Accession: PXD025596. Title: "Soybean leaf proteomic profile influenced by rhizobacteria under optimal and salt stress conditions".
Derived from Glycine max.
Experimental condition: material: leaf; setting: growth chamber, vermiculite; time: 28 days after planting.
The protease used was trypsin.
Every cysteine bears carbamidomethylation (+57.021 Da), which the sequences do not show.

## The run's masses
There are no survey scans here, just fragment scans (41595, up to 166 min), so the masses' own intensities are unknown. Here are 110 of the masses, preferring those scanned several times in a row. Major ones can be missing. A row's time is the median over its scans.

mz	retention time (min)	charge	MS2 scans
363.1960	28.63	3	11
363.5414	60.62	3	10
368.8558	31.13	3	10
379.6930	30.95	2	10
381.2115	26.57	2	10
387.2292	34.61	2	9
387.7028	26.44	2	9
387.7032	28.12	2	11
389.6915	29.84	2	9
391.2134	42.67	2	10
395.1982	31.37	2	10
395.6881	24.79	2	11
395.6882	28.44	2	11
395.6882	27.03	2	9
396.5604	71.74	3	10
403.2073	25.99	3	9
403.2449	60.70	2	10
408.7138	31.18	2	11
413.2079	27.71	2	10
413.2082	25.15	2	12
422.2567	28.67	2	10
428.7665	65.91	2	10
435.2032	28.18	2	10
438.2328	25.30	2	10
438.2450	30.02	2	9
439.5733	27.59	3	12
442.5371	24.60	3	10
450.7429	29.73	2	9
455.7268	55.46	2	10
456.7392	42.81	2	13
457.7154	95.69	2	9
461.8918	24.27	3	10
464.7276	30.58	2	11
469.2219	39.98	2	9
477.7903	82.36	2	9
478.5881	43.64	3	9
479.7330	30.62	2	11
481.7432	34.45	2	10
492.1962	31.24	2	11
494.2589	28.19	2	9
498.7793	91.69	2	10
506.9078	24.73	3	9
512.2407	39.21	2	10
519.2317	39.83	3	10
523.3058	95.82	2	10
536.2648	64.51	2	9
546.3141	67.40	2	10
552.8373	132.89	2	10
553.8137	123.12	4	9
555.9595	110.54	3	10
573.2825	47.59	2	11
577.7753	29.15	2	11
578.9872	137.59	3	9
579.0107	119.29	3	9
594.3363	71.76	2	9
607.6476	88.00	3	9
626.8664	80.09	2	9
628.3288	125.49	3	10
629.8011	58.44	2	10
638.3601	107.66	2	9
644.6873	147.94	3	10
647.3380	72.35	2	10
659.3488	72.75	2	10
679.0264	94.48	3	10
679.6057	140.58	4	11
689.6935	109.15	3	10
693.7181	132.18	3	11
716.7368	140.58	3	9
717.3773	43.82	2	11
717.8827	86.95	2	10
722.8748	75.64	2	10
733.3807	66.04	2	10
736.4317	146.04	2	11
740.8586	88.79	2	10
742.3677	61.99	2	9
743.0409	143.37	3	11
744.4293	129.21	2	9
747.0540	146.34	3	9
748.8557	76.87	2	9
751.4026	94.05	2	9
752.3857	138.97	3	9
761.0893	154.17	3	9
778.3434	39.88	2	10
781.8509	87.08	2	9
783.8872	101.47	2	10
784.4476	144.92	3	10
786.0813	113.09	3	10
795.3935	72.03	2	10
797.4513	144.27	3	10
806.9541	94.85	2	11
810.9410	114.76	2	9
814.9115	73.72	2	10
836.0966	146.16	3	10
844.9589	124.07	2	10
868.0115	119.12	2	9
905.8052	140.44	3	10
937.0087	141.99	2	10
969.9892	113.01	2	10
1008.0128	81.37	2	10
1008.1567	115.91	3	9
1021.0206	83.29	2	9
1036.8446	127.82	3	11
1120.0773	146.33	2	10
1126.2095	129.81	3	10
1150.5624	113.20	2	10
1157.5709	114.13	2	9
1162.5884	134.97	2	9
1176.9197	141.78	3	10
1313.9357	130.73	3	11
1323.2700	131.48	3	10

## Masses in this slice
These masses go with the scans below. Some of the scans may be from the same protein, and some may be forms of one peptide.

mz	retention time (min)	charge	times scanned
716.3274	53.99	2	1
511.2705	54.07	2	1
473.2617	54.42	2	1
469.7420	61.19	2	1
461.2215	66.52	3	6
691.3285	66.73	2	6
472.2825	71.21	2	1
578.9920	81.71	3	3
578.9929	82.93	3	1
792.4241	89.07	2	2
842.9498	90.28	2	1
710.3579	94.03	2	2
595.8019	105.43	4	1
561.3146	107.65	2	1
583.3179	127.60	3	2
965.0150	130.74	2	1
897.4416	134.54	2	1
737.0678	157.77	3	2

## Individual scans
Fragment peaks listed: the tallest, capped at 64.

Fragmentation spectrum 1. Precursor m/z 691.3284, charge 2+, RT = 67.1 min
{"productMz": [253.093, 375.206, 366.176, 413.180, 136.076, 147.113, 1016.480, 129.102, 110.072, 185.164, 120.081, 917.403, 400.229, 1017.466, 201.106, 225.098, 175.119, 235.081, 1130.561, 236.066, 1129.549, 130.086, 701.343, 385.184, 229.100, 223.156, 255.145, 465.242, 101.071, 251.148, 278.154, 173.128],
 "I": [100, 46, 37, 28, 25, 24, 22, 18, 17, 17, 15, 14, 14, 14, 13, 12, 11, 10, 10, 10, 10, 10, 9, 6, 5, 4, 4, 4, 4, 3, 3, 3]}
Peak annotations: y1 175.12, y3 400.23, y5 701.34, y7 917.40, y8 1016.48, y9 1129.55, b2 253.09, b3 366.18, b4 465.24, y2-NH3 255.15, b2-H2O 235.08, a2 225.10, internal HI-CO 223.16, internal HI 251.15, immonium Q 101.07, immonium H 110.07, y9 isotope 1130.56
First choice: DHIVTDWDQPR (99%)
From: (S)-2-hydroxy-acid oxidase (LOC100170730, I1MJ29)

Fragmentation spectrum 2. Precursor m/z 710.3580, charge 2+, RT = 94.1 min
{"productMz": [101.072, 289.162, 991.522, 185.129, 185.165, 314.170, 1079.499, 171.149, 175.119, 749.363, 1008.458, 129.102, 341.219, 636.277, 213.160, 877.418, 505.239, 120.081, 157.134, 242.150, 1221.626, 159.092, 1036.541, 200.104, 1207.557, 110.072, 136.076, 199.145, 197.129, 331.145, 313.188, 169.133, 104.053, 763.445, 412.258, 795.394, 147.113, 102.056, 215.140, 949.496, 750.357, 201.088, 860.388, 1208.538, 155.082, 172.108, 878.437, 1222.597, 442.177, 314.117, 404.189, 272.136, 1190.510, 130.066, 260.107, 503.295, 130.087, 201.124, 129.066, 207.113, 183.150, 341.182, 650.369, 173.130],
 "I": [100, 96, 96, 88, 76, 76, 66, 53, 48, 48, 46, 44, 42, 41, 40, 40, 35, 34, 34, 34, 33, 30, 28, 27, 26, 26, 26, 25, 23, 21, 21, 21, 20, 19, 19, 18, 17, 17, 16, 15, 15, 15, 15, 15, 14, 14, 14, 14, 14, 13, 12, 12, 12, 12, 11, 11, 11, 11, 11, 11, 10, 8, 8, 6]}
Peak annotations: y1 175.12, y2 289.16, y3 404.19, y4 505.24, y5 636.28, y6 749.36, y7 877.42, y8 1008.46, y9 1079.50, y10 1207.56, b2 213.16, b3 341.22, b4 412.26, y2-NH3 272.14, y7-NH3 860.39, a2 185.17, internal LQA 313.19, internal QAM 331.15, immonium Q 101.07, immonium M 104.05
First choice: VLQAMQLMTDNR (99%)
From: CBS domain-containing protein (LOC100306364, I1JHP9)
Probable co-eluting peptide: VVGQSADLFSLQR (2+), giving b2 199.15, y4 503.30, y6 763.45, y9 1036.54, y11 1221.63

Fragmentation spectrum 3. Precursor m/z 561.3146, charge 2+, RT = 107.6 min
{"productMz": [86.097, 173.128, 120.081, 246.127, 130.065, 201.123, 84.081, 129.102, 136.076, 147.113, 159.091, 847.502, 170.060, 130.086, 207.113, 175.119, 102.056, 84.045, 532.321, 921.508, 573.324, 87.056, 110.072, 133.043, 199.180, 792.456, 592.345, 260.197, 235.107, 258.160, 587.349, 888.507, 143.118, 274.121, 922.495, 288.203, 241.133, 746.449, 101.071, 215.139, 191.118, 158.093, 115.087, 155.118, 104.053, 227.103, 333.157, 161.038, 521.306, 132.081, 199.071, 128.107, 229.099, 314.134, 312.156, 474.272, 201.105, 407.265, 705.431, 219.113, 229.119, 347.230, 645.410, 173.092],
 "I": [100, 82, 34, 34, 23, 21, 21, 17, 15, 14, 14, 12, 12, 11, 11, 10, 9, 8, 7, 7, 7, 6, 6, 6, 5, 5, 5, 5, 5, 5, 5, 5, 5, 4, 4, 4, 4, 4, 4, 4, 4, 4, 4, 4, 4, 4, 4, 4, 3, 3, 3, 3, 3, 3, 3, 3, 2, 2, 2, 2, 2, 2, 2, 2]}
Peak annotations: y1 147.11, y2 260.20, y3 407.27, y4 521.31, y5 592.35, y6 705.43, y7 792.46, y8 921.51, b2 201.12, y1-H2O 129.10, y1-NH3 130.09, b3-H2O 312.16, a2 173.13, internal ANF 333.16, immonium E-H2O 84.05, immonium K-NH3 84.08, immonium L/I 86.10, immonium N 87.06, immonium E 102.06, immonium F 120.08
First choice: SIESLANFIK (99%)
From: Short-chain dehydrogenase/reductase (LOC106797124, I1N3M6)

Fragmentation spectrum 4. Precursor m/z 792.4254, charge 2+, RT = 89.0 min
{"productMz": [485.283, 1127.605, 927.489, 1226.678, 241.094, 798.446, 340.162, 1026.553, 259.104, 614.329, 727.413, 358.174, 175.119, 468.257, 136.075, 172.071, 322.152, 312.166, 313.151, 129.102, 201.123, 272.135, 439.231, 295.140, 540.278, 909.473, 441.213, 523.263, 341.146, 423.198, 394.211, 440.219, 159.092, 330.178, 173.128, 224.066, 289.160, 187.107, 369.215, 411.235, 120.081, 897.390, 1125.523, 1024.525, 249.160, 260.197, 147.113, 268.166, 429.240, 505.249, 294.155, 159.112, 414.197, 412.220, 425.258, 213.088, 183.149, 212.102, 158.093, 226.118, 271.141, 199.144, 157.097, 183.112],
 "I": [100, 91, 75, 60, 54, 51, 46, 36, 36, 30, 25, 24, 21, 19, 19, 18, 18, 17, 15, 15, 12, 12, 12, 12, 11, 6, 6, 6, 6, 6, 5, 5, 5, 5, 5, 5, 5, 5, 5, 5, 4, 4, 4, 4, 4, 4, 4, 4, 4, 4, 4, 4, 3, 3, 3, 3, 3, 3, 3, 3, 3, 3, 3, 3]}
Peak annotations: y1 175.12, y2 289.16, y4 485.28, y5 614.33, y6 727.41, y7 798.45, y8 927.49, y9 1026.55, y10 1127.61, y11 1226.68, b2 172.07, b3 259.10, b4 358.17, y1-NH3 158.09, y2-NH3 272.14, y4-NH3 468.26, y8-H2O 909.47, b3-H2O 241.09, b4-H2O 340.16, b4-NH3 341.15, b5-H2O 439.23, b5-NH3 440.22, b6-H2O 540.28, a4 330.18, internal SV-CO 159.11, internal VT-CO 173.13, internal VT-H2O 183.11, internal SV 187.11, internal VV 199.14, internal VT 201.12
First choice: GNSVVTVEALEPVNR (99%)
From: Small nuclear ribonucleoprotein G (LOC100305530, C6SVH9)

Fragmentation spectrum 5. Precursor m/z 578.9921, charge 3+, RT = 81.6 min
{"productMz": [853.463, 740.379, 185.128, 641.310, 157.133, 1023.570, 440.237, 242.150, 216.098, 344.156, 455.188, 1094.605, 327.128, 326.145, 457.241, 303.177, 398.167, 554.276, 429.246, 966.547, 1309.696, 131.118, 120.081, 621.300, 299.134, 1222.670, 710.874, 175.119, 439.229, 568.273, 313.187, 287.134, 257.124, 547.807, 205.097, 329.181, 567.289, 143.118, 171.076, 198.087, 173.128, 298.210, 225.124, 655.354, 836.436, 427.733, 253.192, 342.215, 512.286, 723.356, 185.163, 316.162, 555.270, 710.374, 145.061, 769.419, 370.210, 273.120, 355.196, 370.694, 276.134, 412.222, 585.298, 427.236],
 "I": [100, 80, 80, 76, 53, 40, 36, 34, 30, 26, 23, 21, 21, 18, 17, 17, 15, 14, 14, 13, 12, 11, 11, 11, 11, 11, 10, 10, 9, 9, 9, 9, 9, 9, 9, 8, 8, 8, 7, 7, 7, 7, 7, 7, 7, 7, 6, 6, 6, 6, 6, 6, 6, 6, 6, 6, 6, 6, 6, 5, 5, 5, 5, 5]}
Peak annotations: y1 175.12, y3 303.18, y4 440.24, y5 554.28, y6 641.31, y7 740.38, y7 2+ 370.69, y8 853.46, y8 2+ 427.24, y9 966.55, y10 1023.57, y10 2+ 512.29, y11 1094.61, y11 2+ 547.81, y13 1222.67, y14 1309.70, y14 2+ 655.35, b2 185.13, b3 298.21, b9 769.42, y7-NH3 723.36, y8-NH3 836.44, y15-H2O 2+ 710.37, y15-NH3 2+ 710.87, a2 157.13, internal SG 145.06, internal QS-H2O 198.09, internal QS 216.10, internal IQ 242.15, internal GAAG 257.12, internal QSG 273.12, internal SGAA 287.13, internal AIQ 313.19, internal IQS 329.18, internal QSGA 344.16
First choice: IAIQSGAAGIIVSNHGAR (99%)
From: (S)-2-hydroxy-acid oxidase (LOC100170730, I1MJ29)

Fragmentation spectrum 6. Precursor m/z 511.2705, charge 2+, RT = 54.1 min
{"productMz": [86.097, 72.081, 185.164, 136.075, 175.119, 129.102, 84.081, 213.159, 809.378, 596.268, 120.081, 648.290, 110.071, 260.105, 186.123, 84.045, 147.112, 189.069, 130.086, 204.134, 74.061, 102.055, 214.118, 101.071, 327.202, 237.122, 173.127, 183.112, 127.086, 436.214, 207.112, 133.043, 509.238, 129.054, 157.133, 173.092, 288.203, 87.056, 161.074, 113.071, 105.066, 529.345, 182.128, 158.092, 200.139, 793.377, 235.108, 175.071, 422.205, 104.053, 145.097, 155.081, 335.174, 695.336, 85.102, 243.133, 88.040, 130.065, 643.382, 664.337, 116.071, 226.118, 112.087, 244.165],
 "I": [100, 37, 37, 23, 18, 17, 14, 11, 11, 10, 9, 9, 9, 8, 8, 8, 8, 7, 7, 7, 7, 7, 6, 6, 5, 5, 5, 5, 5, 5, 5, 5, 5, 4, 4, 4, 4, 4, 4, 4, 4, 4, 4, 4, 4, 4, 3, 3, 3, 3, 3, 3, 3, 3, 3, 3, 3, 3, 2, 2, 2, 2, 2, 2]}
Peak annotations: y1 147.11, y2 204.13, y3 335.17, y4 422.21, y5 509.24, y6 596.27, y7 695.34, y8 809.38, b2 213.16, b3 327.20, y1-H2O 129.10, y1-NH3 130.09, y2-H2O 186.12, a2 185.16, internal MG-CO 161.07, internal SS 175.07, internal MG 189.07, internal VN 214.12, immonium V 72.08, immonium K-NH3 84.08, immonium L/I 86.10, immonium N 87.06, immonium M 104.05
First choice: IVNVSSSMGK (99%)
From: Short-chain dehydrogenase/reductase (LOC106797124, I1N3M6)

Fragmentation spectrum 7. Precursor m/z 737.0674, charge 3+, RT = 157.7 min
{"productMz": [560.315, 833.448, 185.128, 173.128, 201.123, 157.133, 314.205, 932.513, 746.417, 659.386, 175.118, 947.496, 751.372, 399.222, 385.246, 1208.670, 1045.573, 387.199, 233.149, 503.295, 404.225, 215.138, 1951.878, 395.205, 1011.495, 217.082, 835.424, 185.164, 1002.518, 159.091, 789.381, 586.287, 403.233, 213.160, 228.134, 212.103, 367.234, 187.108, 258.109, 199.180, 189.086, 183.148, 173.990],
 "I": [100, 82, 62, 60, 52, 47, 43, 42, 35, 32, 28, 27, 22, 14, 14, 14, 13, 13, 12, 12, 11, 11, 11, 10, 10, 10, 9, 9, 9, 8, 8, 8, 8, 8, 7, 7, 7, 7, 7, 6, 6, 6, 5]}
Peak annotations: y1 175.12, y4 404.23, y5 503.30, y6 560.32, y7 659.39, y8 746.42, y9 833.45, y10 932.51, y12 1208.67, b2 185.13, b4 399.22, y4-NH3 387.20, a2 157.13, internal VT-CO 173.13, internal IV-CO 185.16, internal VS 187.11, internal VT 201.12, internal IV 213.16, internal AEG 258.11
First choice: AIVDVAEGFVYLVSSVGVTGAR (99%)
From: Uncharacterized protein (TSA, I1N9L7)

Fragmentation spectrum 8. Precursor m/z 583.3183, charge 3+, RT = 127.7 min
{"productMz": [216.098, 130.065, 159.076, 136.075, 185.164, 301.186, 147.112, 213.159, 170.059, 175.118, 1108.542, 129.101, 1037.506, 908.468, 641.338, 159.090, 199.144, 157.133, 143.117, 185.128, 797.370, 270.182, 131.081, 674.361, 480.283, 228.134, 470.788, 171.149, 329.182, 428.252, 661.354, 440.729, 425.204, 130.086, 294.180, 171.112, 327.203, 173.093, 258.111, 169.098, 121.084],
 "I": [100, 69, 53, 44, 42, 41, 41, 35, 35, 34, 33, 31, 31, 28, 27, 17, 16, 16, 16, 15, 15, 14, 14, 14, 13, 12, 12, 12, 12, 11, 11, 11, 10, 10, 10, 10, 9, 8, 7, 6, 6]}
Peak annotations: y1 147.11, y2 294.18, y4 480.28, y6 674.36, y8 908.47, y9 1037.51, y10 1108.54, b2 159.08, b3 216.10, b4 329.18, b5 428.25, y1-H2O 129.10, y1-NH3 130.09, a2 131.08, a4 301.19, internal GGL 228.13, internal GLV 270.18, internal GGLV 327.20
First choice: TGGLVVLAESFGHSVFK (99%)
From: Protein transport protein SEC23 (LOC100803793, I1JMB0)

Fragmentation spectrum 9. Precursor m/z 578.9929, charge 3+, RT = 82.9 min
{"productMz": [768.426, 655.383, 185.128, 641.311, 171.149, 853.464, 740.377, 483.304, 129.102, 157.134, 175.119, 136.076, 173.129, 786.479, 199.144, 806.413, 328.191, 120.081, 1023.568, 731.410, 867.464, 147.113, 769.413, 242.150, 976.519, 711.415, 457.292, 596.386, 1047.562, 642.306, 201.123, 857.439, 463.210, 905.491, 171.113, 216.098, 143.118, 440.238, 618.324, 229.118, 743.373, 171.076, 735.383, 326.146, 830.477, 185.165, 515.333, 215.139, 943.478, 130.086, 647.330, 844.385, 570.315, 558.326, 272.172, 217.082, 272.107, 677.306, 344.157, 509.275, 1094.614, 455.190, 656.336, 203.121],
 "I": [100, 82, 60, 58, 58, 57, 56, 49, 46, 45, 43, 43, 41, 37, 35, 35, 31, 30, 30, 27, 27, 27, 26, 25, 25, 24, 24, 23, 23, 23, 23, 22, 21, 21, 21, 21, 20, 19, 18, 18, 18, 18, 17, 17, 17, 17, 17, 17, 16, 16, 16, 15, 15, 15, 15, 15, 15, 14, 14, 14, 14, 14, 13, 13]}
Same precursor as scan 5. Recurring here: scan 5's b9, y1, y4, y6, y7, y8, y10 and y11.
Peak annotations: y1 175.12, y4 440.24, y6 641.31, y7 740.38, y8 853.46, y10 1023.57, y11 1094.61, b2 185.13, b9 769.41, a2 157.13, internal SGA 216.10, internal AGI 242.15, internal QSGA 344.16
First choice: IAIQSGAAGIIVSNHGAR (99%)
From: (S)-2-hydroxy-acid oxidase (LOC100170730, I1MJ29)

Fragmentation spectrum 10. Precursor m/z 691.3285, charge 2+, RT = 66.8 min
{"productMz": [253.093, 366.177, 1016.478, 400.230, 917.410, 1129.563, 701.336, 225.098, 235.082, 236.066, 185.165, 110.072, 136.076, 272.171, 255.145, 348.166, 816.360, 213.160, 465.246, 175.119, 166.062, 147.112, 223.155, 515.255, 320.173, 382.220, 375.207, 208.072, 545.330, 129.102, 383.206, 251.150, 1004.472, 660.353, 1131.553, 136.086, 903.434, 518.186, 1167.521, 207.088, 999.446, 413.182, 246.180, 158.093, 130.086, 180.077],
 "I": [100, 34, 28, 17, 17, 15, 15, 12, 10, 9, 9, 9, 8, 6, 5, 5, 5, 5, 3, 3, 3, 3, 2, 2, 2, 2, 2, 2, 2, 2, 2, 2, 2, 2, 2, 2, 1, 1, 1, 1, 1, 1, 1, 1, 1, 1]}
The same precursor as scan 1 and at about the same time. The peaks in common include scan 1's b3, b4, y1, y3, y5, y7, y8 and y9.
Peak annotations: y1 175.12, y2 272.17, y3 400.23, y4 515.26, y5 701.34, y6 816.36, y7 917.41, y8 1016.48, y9 1129.56, b2 253.09, b3 366.18, b4 465.25, y1-NH3 158.09, y2-NH3 255.15, y3-H2O 382.22, y3-NH3 383.21, y8-NH3 999.45, b2-H2O 235.08, b3-H2O 348.17, a2 225.10, internal IV-CO 185.17, internal IV 213.16, internal HI-CO 223.16, internal HI 251.15, internal TDWD 518.19, immonium H 110.07
First choice: DHIVTDWDQPR (99%)
From: (S)-2-hydroxy-acid oxidase (LOC100170730, I1MJ29)

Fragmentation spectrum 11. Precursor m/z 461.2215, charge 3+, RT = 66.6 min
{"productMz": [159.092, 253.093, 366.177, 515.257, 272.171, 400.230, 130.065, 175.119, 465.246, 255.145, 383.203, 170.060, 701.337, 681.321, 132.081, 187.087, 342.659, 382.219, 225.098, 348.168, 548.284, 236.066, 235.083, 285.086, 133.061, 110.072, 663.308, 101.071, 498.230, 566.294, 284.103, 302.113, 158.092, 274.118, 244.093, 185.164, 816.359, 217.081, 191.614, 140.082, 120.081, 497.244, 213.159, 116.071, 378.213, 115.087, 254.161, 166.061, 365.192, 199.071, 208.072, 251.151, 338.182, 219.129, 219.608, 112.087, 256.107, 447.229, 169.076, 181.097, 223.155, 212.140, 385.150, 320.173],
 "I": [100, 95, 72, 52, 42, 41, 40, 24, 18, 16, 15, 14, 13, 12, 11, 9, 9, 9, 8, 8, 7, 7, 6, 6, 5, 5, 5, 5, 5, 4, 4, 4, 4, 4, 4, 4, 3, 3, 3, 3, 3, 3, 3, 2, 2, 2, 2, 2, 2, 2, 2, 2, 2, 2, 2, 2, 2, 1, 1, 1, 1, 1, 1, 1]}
The same neutral mass as scan 10, in a different charge state and at about the same time. The peaks in common include that scan's b3, b4, y1, y2, y3, y4, y5 and y6.
Peak annotations: y1 175.12, y2 272.17, y3 400.23, y4 515.26, y5 701.34, y6 816.36, b2 253.09, b3 366.18, b4 465.25, b5 566.29, b6 681.32, y1-NH3 158.09, y2-H2O 254.16, y2-NH3 255.15, y3-H2O 382.22, y3-NH3 383.20, y4-H2O 497.24, y4-NH3 498.23, y5-NH3 2+ 342.66, b2-H2O 235.08, b3-H2O 348.17, b5-H2O 548.28, b6-H2O 663.31, a2 225.10, a3 338.18, internal IV-CO 185.16, internal TD-H2O 199.07, internal IV 213.16, internal TD 217.08, internal HI-CO 223.16, internal DQ 244.09, internal HI 251.15, internal DW-CO 274.12, internal DW 302.11, immonium Q 101.07, immonium H 110.07, immonium R-NH3 112.09, immonium W 159.09
First choice: DHIVTDWDQPR (99%)
From: (S)-2-hydroxy-acid oxidase (LOC100170730, I1MJ29)

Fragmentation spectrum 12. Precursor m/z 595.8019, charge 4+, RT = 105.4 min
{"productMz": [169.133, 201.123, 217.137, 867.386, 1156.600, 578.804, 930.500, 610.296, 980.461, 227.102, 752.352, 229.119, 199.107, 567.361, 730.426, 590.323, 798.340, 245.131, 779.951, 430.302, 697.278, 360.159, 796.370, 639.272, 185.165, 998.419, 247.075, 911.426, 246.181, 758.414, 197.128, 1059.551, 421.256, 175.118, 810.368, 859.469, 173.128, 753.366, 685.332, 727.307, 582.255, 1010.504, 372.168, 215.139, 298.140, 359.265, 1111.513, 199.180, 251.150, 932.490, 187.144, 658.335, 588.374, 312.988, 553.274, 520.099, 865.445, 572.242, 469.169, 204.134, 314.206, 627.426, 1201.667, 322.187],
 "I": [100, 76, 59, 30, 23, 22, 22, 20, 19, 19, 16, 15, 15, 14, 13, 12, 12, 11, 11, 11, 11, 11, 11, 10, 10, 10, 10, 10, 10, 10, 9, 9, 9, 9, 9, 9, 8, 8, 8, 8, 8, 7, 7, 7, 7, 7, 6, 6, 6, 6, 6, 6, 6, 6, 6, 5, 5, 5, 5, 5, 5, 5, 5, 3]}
Peak annotations: y2 246.18, y3 359.27, y4 430.30, y5 567.36, y6 730.43, y7 859.47, y8 930.50, y9 1059.55, y10 1156.60, y10 2+ 578.80, b2 245.13, b3 360.16, b10 1111.51, b14-H2O 2+ 752.35, a2 217.14, internal PEA 298.14, internal HAI 322.19, internal YHA 372.17, internal HLGI 421.26, internal DSEH 469.17, internal PEAEYH 727.31
First choice: LMDIDSEHLGIPEAEYHAIVK (99%)
From: Proliferating cell nuclear antigen (P22177)

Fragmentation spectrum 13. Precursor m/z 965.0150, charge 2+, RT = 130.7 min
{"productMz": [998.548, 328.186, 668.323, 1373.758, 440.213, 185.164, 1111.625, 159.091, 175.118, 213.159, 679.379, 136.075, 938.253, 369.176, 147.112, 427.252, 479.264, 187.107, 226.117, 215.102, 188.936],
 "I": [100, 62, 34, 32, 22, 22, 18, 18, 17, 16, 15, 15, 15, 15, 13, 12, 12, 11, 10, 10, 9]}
Peak annotations: y1 147.11, y10 998.55, y11 1111.63, b2 213.16, b3 328.19, b4 427.25, a2 185.16, internal VD-CO 187.11, internal VD 215.10, internal PAEA 369.18, internal PAEAA 440.21
First choice: IVDVEDFLPAEAAIDAIK (90%)
From: inorganic diphosphatase (LOC100306258, C6SYN5)

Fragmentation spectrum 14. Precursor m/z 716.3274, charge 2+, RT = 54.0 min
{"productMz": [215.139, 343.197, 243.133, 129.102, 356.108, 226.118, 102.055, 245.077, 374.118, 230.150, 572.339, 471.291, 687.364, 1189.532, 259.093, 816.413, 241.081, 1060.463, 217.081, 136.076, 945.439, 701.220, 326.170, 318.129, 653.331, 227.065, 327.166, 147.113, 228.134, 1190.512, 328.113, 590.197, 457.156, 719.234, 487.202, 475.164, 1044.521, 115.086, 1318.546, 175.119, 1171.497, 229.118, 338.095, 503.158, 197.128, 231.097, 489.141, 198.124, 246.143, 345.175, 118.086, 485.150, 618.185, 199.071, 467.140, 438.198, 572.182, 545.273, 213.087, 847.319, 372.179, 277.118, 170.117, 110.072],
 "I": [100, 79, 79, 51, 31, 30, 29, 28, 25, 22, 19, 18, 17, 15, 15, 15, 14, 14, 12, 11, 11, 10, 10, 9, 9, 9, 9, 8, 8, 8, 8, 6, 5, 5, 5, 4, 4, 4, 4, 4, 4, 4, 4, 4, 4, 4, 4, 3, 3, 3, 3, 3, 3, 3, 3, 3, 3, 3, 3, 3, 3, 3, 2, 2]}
Peak annotations: y1 118.09, y2 246.14, y3 343.20, y4 471.29, y5 572.34, y6 687.36, y7 816.41, y8 945.44, y9 1060.46, y10 1189.53, y11 1318.55, b2 243.13, b3 372.18, b4 487.20, y2-H2O 228.13, y2-NH3 229.12, y3-NH3 326.17, y10-H2O 1171.50, a2 215.14, internal PQ-CO 198.12, internal DT-H2O 199.07, internal DT 217.08, internal PQ 226.12, internal ED-H2O 227.07, internal TK 230.15, internal EE-CO 231.10, internal EE-H2O 241.08, internal ED 245.08, internal EE 259.09, internal DTK-H2O 327.17, internal DTK 345.18, internal EED-H2O 356.11, internal EED 374.12, internal EEDT 475.16, internal EEDE 503.16, immonium E 102.06
First choice: IEEDEEDTKPQV (99%)
From: Proliferating cell nuclear antigen (P22177)

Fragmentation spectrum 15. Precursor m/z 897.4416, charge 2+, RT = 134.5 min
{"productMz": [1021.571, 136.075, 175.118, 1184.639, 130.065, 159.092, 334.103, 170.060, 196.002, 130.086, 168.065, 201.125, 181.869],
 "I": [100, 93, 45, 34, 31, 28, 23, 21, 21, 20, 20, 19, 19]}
Peak annotations: y1 175.12, y9 1021.57, y10 1184.64, internal SL 201.13, immonium Y 136.08
First choice: YSMDLYAAYIVESLR (60%)
From: inorganic diphosphatase (LOC100306258, C6SYN5), if the peptide is right

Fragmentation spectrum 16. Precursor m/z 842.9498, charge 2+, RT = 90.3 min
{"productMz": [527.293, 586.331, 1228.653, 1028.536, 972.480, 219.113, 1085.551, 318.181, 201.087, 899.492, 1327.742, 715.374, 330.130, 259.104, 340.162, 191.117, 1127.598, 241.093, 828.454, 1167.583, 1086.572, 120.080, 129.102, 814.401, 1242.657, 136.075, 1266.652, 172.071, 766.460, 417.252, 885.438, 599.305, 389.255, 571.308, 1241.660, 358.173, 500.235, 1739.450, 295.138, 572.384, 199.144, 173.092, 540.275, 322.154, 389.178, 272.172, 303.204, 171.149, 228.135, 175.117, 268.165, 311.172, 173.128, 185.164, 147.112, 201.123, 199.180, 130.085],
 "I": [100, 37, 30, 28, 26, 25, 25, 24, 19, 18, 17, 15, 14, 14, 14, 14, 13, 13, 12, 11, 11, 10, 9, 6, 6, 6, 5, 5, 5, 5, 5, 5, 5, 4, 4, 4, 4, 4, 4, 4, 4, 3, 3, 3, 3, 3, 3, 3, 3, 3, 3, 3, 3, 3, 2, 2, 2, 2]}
Against scan 4, this peptide measures about 101.05 Da heavier. The peaks in common include scan 4's b2, b3 and b4. Moved by the same mass: that scan's y4 to 586.33 (y5 here), y5 to 715.37 (y6 here), y6 to 828.45 (y7 here), y7 to 899.49 (y8 here), y8 to 1028.54 (y9 here).
Peak annotations: y5 586.33, y6 715.37, y7 828.45, y8 899.49, y9 1028.54, y10 1127.60, y11 1228.65, b2 172.07, b3 259.10, b4 358.17, b3-H2O 241.09, b4-H2O 340.16, b6-H2O 540.28, internal PVN 311.17
First choice: GNSVVTVEALEPVNRT (99%)
From: Small nuclear ribonucleoprotein G (LOC100305530, C6SVH9)
Probable co-eluting peptide: AEELGVLSAATDPGTPR (2+), giving y1 175.12, b2 201.09, y2 272.17, b3 330.13, b5 500.24, y5 527.29, b6 599.31, y8 814.40, y9 885.44, y10 972.48

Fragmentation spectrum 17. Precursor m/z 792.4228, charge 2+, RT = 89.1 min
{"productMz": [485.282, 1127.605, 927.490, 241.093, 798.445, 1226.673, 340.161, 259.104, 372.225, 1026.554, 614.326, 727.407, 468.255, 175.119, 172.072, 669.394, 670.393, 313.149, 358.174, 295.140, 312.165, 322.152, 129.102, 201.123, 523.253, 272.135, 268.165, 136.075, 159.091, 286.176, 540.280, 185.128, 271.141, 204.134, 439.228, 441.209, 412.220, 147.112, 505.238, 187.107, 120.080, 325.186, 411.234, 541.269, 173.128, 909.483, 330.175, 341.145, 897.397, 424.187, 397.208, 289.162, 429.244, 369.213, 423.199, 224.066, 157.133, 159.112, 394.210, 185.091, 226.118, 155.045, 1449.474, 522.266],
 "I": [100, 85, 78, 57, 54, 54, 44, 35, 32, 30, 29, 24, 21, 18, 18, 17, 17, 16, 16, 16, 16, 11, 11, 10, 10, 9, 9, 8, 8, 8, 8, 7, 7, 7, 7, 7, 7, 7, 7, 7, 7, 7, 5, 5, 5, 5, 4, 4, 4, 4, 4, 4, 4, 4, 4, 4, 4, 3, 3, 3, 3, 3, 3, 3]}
Same precursor as scan 4 and at about the same time. The peaks in common include that scan's y4, y5, y6, y7, y8, y9, y10 and y11.
Peak annotations: y1 175.12, y2 289.16, y4 485.28, y5 614.33, y6 727.41, y7 798.45, y8 927.49, y9 1026.55, y10 1127.61, y11 1226.67, b2 172.07, b3 259.10, b4 358.17, y2-NH3 272.14, y4-NH3 468.26, y8-H2O 909.48, b2-NH3 155.05, b3-H2O 241.09, b4-H2O 340.16, b4-NH3 341.15, b5-H2O 439.23, b6-H2O 540.28, a4 330.18, internal AL-CO 157.13, internal SV-CO 159.11, internal VT-CO 173.13, internal AL 185.13, internal SV 187.11, internal VT 201.12, internal SVV-H2O 268.17, internal SVV 286.18
First choice: GNSVVTVEALEPVNR (99%)
From: Small nuclear ribonucleoprotein G (LOC100305530, C6SVH9)

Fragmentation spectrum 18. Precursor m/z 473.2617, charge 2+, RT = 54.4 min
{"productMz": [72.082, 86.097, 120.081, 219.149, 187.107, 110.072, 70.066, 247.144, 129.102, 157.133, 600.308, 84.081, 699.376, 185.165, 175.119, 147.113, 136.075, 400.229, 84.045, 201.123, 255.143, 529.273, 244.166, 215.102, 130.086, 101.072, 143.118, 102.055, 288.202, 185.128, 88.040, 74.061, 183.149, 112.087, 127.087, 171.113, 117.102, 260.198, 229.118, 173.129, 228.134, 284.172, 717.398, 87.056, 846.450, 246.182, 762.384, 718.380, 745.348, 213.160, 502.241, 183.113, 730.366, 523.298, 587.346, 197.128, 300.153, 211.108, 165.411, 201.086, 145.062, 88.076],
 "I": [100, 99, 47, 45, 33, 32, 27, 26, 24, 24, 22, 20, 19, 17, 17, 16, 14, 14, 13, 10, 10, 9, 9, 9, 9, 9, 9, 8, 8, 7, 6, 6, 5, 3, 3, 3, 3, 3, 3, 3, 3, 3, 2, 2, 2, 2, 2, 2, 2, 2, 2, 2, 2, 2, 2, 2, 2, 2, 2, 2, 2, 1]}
Peak annotations: y1 175.12, y4 400.23, y5 529.27, y6 600.31, y7 699.38, y8 846.45, b2 247.14, y2-NH3 255.14, a2 219.15, internal VA-CO 143.12, internal VA 171.11, internal AE 201.09, internal VAE 300.15, immonium P 70.07, immonium V 72.08, immonium E-H2O 84.05, immonium E 102.06, immonium R-NH3 112.09, immonium F 120.08
First choice: VFVAEGAPR (99%)
From: Translation initiation factor eIF2B subunit beta (LOC100778545, I1M2R6)

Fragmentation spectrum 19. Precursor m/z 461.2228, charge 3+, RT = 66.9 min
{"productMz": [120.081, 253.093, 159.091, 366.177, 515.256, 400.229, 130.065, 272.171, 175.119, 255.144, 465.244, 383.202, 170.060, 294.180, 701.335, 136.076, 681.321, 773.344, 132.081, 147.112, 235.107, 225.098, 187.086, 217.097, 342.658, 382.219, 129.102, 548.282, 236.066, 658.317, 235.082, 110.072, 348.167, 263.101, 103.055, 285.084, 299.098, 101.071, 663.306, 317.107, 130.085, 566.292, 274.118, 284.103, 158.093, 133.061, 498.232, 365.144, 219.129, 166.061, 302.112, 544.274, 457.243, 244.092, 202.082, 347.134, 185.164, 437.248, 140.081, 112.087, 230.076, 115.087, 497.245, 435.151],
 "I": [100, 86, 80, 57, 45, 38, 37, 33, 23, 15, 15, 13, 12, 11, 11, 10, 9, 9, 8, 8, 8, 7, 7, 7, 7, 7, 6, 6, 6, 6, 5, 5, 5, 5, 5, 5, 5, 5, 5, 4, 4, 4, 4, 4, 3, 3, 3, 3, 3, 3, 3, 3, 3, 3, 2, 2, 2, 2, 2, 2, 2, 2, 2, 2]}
Same precursor as scan 11 and at about the same time. Shared peaks include that scan's b4, b5, b6, y1, y2, y3, y4 and y5.
Peak annotations: y1 175.12, y2 272.17, y3 400.23, y4 515.26, y5 701.34, b2 253.09, b3 366.18, b4 465.24, b5 566.29, b6 681.32, y1-NH3 158.09, y2-NH3 255.14, y3-H2O 382.22, y3-NH3 383.20, y4-H2O 497.25, y4-NH3 498.23, y5-NH3 2+ 342.66, b2-H2O 235.08, b3-H2O 348.17, b5-H2O 548.28, b6-H2O 663.31, a2 225.10, a4 437.25, internal DQ 244.09, internal DW-CO 274.12, internal DW 302.11, immonium Q 101.07, immonium H 110.07, immonium R-NH3 112.09, immonium W 159.09
First choice: DHIVTDWDQPR (99%)
From: (S)-2-hydroxy-acid oxidase (LOC100170730, I1MJ29)
Probable co-eluting peptide: FDNSYFK (2+), giving y1 147.11, b2 263.10, y2 294.18, y3 457.24, y4 544.27, y5 658.32, y6 773.34

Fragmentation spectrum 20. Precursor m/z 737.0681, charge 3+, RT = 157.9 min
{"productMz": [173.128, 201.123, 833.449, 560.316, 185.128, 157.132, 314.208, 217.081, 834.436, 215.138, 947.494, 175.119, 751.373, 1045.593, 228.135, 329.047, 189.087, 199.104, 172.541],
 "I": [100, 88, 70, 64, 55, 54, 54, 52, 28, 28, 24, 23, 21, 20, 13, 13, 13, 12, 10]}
The same precursor as scan 7 and at about the same time. The peaks in common include scan 7's b2, y1, y6 and y9.
Peak annotations: y1 175.12, y6 560.32, y9 833.45, y11 1045.59, b2 185.13, a2 157.13
First choice: AIVDVAEGFVYLVSSVGVTGAR (60%)
From: Uncharacterized protein (TSA, I1N9L7), if the peptide is right

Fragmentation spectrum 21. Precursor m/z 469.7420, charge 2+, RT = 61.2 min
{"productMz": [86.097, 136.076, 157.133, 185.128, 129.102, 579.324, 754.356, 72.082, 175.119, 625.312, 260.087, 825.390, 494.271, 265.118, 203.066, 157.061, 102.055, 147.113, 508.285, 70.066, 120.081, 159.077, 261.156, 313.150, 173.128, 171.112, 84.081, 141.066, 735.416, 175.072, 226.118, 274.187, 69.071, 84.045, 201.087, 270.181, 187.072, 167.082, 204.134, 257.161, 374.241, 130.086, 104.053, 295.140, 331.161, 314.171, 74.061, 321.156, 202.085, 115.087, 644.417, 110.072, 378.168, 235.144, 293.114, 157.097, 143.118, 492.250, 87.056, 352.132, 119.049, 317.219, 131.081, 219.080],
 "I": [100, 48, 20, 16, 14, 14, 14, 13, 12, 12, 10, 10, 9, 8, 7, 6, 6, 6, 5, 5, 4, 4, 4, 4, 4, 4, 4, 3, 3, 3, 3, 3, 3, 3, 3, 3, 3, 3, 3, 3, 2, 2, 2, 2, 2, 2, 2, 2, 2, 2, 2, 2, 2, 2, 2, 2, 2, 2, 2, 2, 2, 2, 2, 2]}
Peak annotations: y1 175.12, y2 274.19, y4 494.27, y5 625.31, y6 754.36, y7 825.39, b2 185.13, b3 314.17, y2-NH3 257.16, a2 157.13, internal AE 201.09, internal MGY 352.13, immonium V 72.08, immonium E-H2O 84.05, immonium L/I 86.10, immonium E 102.06, immonium M 104.05, immonium Y 136.08
First choice: IAEMGYVR (99%)
From: Proliferating cell nuclear antigen (P22177)

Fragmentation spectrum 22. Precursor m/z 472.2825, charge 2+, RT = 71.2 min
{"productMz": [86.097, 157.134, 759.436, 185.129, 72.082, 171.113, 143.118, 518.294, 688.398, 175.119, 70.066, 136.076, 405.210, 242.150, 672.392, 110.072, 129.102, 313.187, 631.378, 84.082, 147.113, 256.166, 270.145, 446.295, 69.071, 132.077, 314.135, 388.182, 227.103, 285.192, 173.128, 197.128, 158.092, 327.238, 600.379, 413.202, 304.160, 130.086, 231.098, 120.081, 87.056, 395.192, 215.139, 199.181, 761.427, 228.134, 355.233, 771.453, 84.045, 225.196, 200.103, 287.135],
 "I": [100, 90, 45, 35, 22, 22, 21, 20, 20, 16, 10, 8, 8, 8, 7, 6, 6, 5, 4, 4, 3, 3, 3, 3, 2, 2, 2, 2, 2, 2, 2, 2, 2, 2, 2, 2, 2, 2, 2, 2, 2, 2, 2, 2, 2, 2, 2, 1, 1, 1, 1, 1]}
Peak annotations: y1 175.12, y2 304.16, y3 405.21, y4 518.29, y5 631.38, y6 688.40, y7 759.44, b2 185.13, b3 256.17, b4 313.19, y1-NH3 158.09, y2-NH3 287.14, y3-NH3 388.18, a2 157.13, a4 285.19, internal GI-CO 143.12, internal GI 171.11, internal IT-H2O 197.13, internal IT 215.14, internal TE 231.10, internal IAG 242.15, internal IAGI 355.23, immonium E-H2O 84.05, immonium L/I 86.10
First choice: AIAGIITER (99%)
From: CBS domain-containing protein (LOC100306364, I1JHP9)

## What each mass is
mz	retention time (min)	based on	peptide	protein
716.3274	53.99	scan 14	IEEDEEDTKPQV	Proliferating cell nuclear antigen (P22177)
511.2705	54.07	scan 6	IVNVSSSMGK	Short-chain dehydrogenase/reductase (I1N3M6)
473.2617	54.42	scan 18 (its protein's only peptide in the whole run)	VFVAEGAPR	Translation initiation factor eIF2B subunit beta (I1M2R6) (rests on one peptide)
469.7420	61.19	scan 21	IAEMGYVR	Proliferating cell nuclear antigen (P22177)
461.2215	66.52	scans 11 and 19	DHIVTDWDQPR	(S)-2-hydroxy-acid oxidase (I1MJ29)
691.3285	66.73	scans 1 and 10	DHIVTDWDQPR	(S)-2-hydroxy-acid oxidase (I1MJ29)
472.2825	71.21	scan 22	AIAGIITER	CBS domain-containing protein (I1JHP9)
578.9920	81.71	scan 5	IAIQSGAAGIIVSNHGAR	(S)-2-hydroxy-acid oxidase (I1MJ29)
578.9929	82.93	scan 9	IAIQSGAAGIIVSNHGAR	(S)-2-hydroxy-acid oxidase (I1MJ29)
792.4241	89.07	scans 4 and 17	GNSVVTVEALEPVNR	Small nuclear ribonucleoprotein G (C6SVH9)
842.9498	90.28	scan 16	GNSVVTVEALEPVNRT	Small nuclear ribonucleoprotein G (C6SVH9)
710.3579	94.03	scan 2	VLQAMQLMTDNR	CBS domain-containing protein (I1JHP9)
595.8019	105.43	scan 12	LMDIDSEHLGIPEAEYHAIVK	Proliferating cell nuclear antigen (P22177)
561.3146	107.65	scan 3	SIESLANFIK	Short-chain dehydrogenase/reductase (I1N3M6)
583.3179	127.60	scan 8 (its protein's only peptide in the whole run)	TGGLVVLAESFGHSVFK	Protein transport protein SEC23 (I1JMB0) (rests on one peptide)
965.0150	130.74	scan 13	IVDVEDFLPAEAAIDAIK	inorganic diphosphatase (C6SYN5)
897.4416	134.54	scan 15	YSMDLYAAYIVESLR (uncertain)	inorganic diphosphatase (C6SYN5), if the peptide is right
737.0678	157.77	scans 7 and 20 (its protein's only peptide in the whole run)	AIVDVAEGFVYLVSSVGVTGAR	TSA (rests on one peptide)

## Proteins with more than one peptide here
- Scans 1, 5, 9, 10, 11 and 19: 2 peptides of (S)-2-hydroxy-acid oxidase (LOC100170730, I1MJ29). These scans cover residues 240-257 and 352-362 of its 371 residues.
- Scans 2 and 22: 2 peptides of CBS domain-containing protein (LOC100306364, I1JHP9). These scans cover residues 105-113 and 150-161 of its 205 residues.
- Scans 3 and 6: 2 peptides of Short-chain dehydrogenase/reductase (LOC106797124, I1N3M6). These scans cover residues 71-80 and 158-167 of its 294 residues.
- Scans 4, 16 and 17: 2 peptides of Small nuclear ribonucleoprotein G (LOC100305530, C6SVH9). These scans cover residues 64-79 of its 79 residues.
- Scans 12, 14 and 21: 3 peptides of Proliferating cell nuclear antigen (P22177). These scans cover residues 88-108, 211-218 and 225-236 of its 236 residues.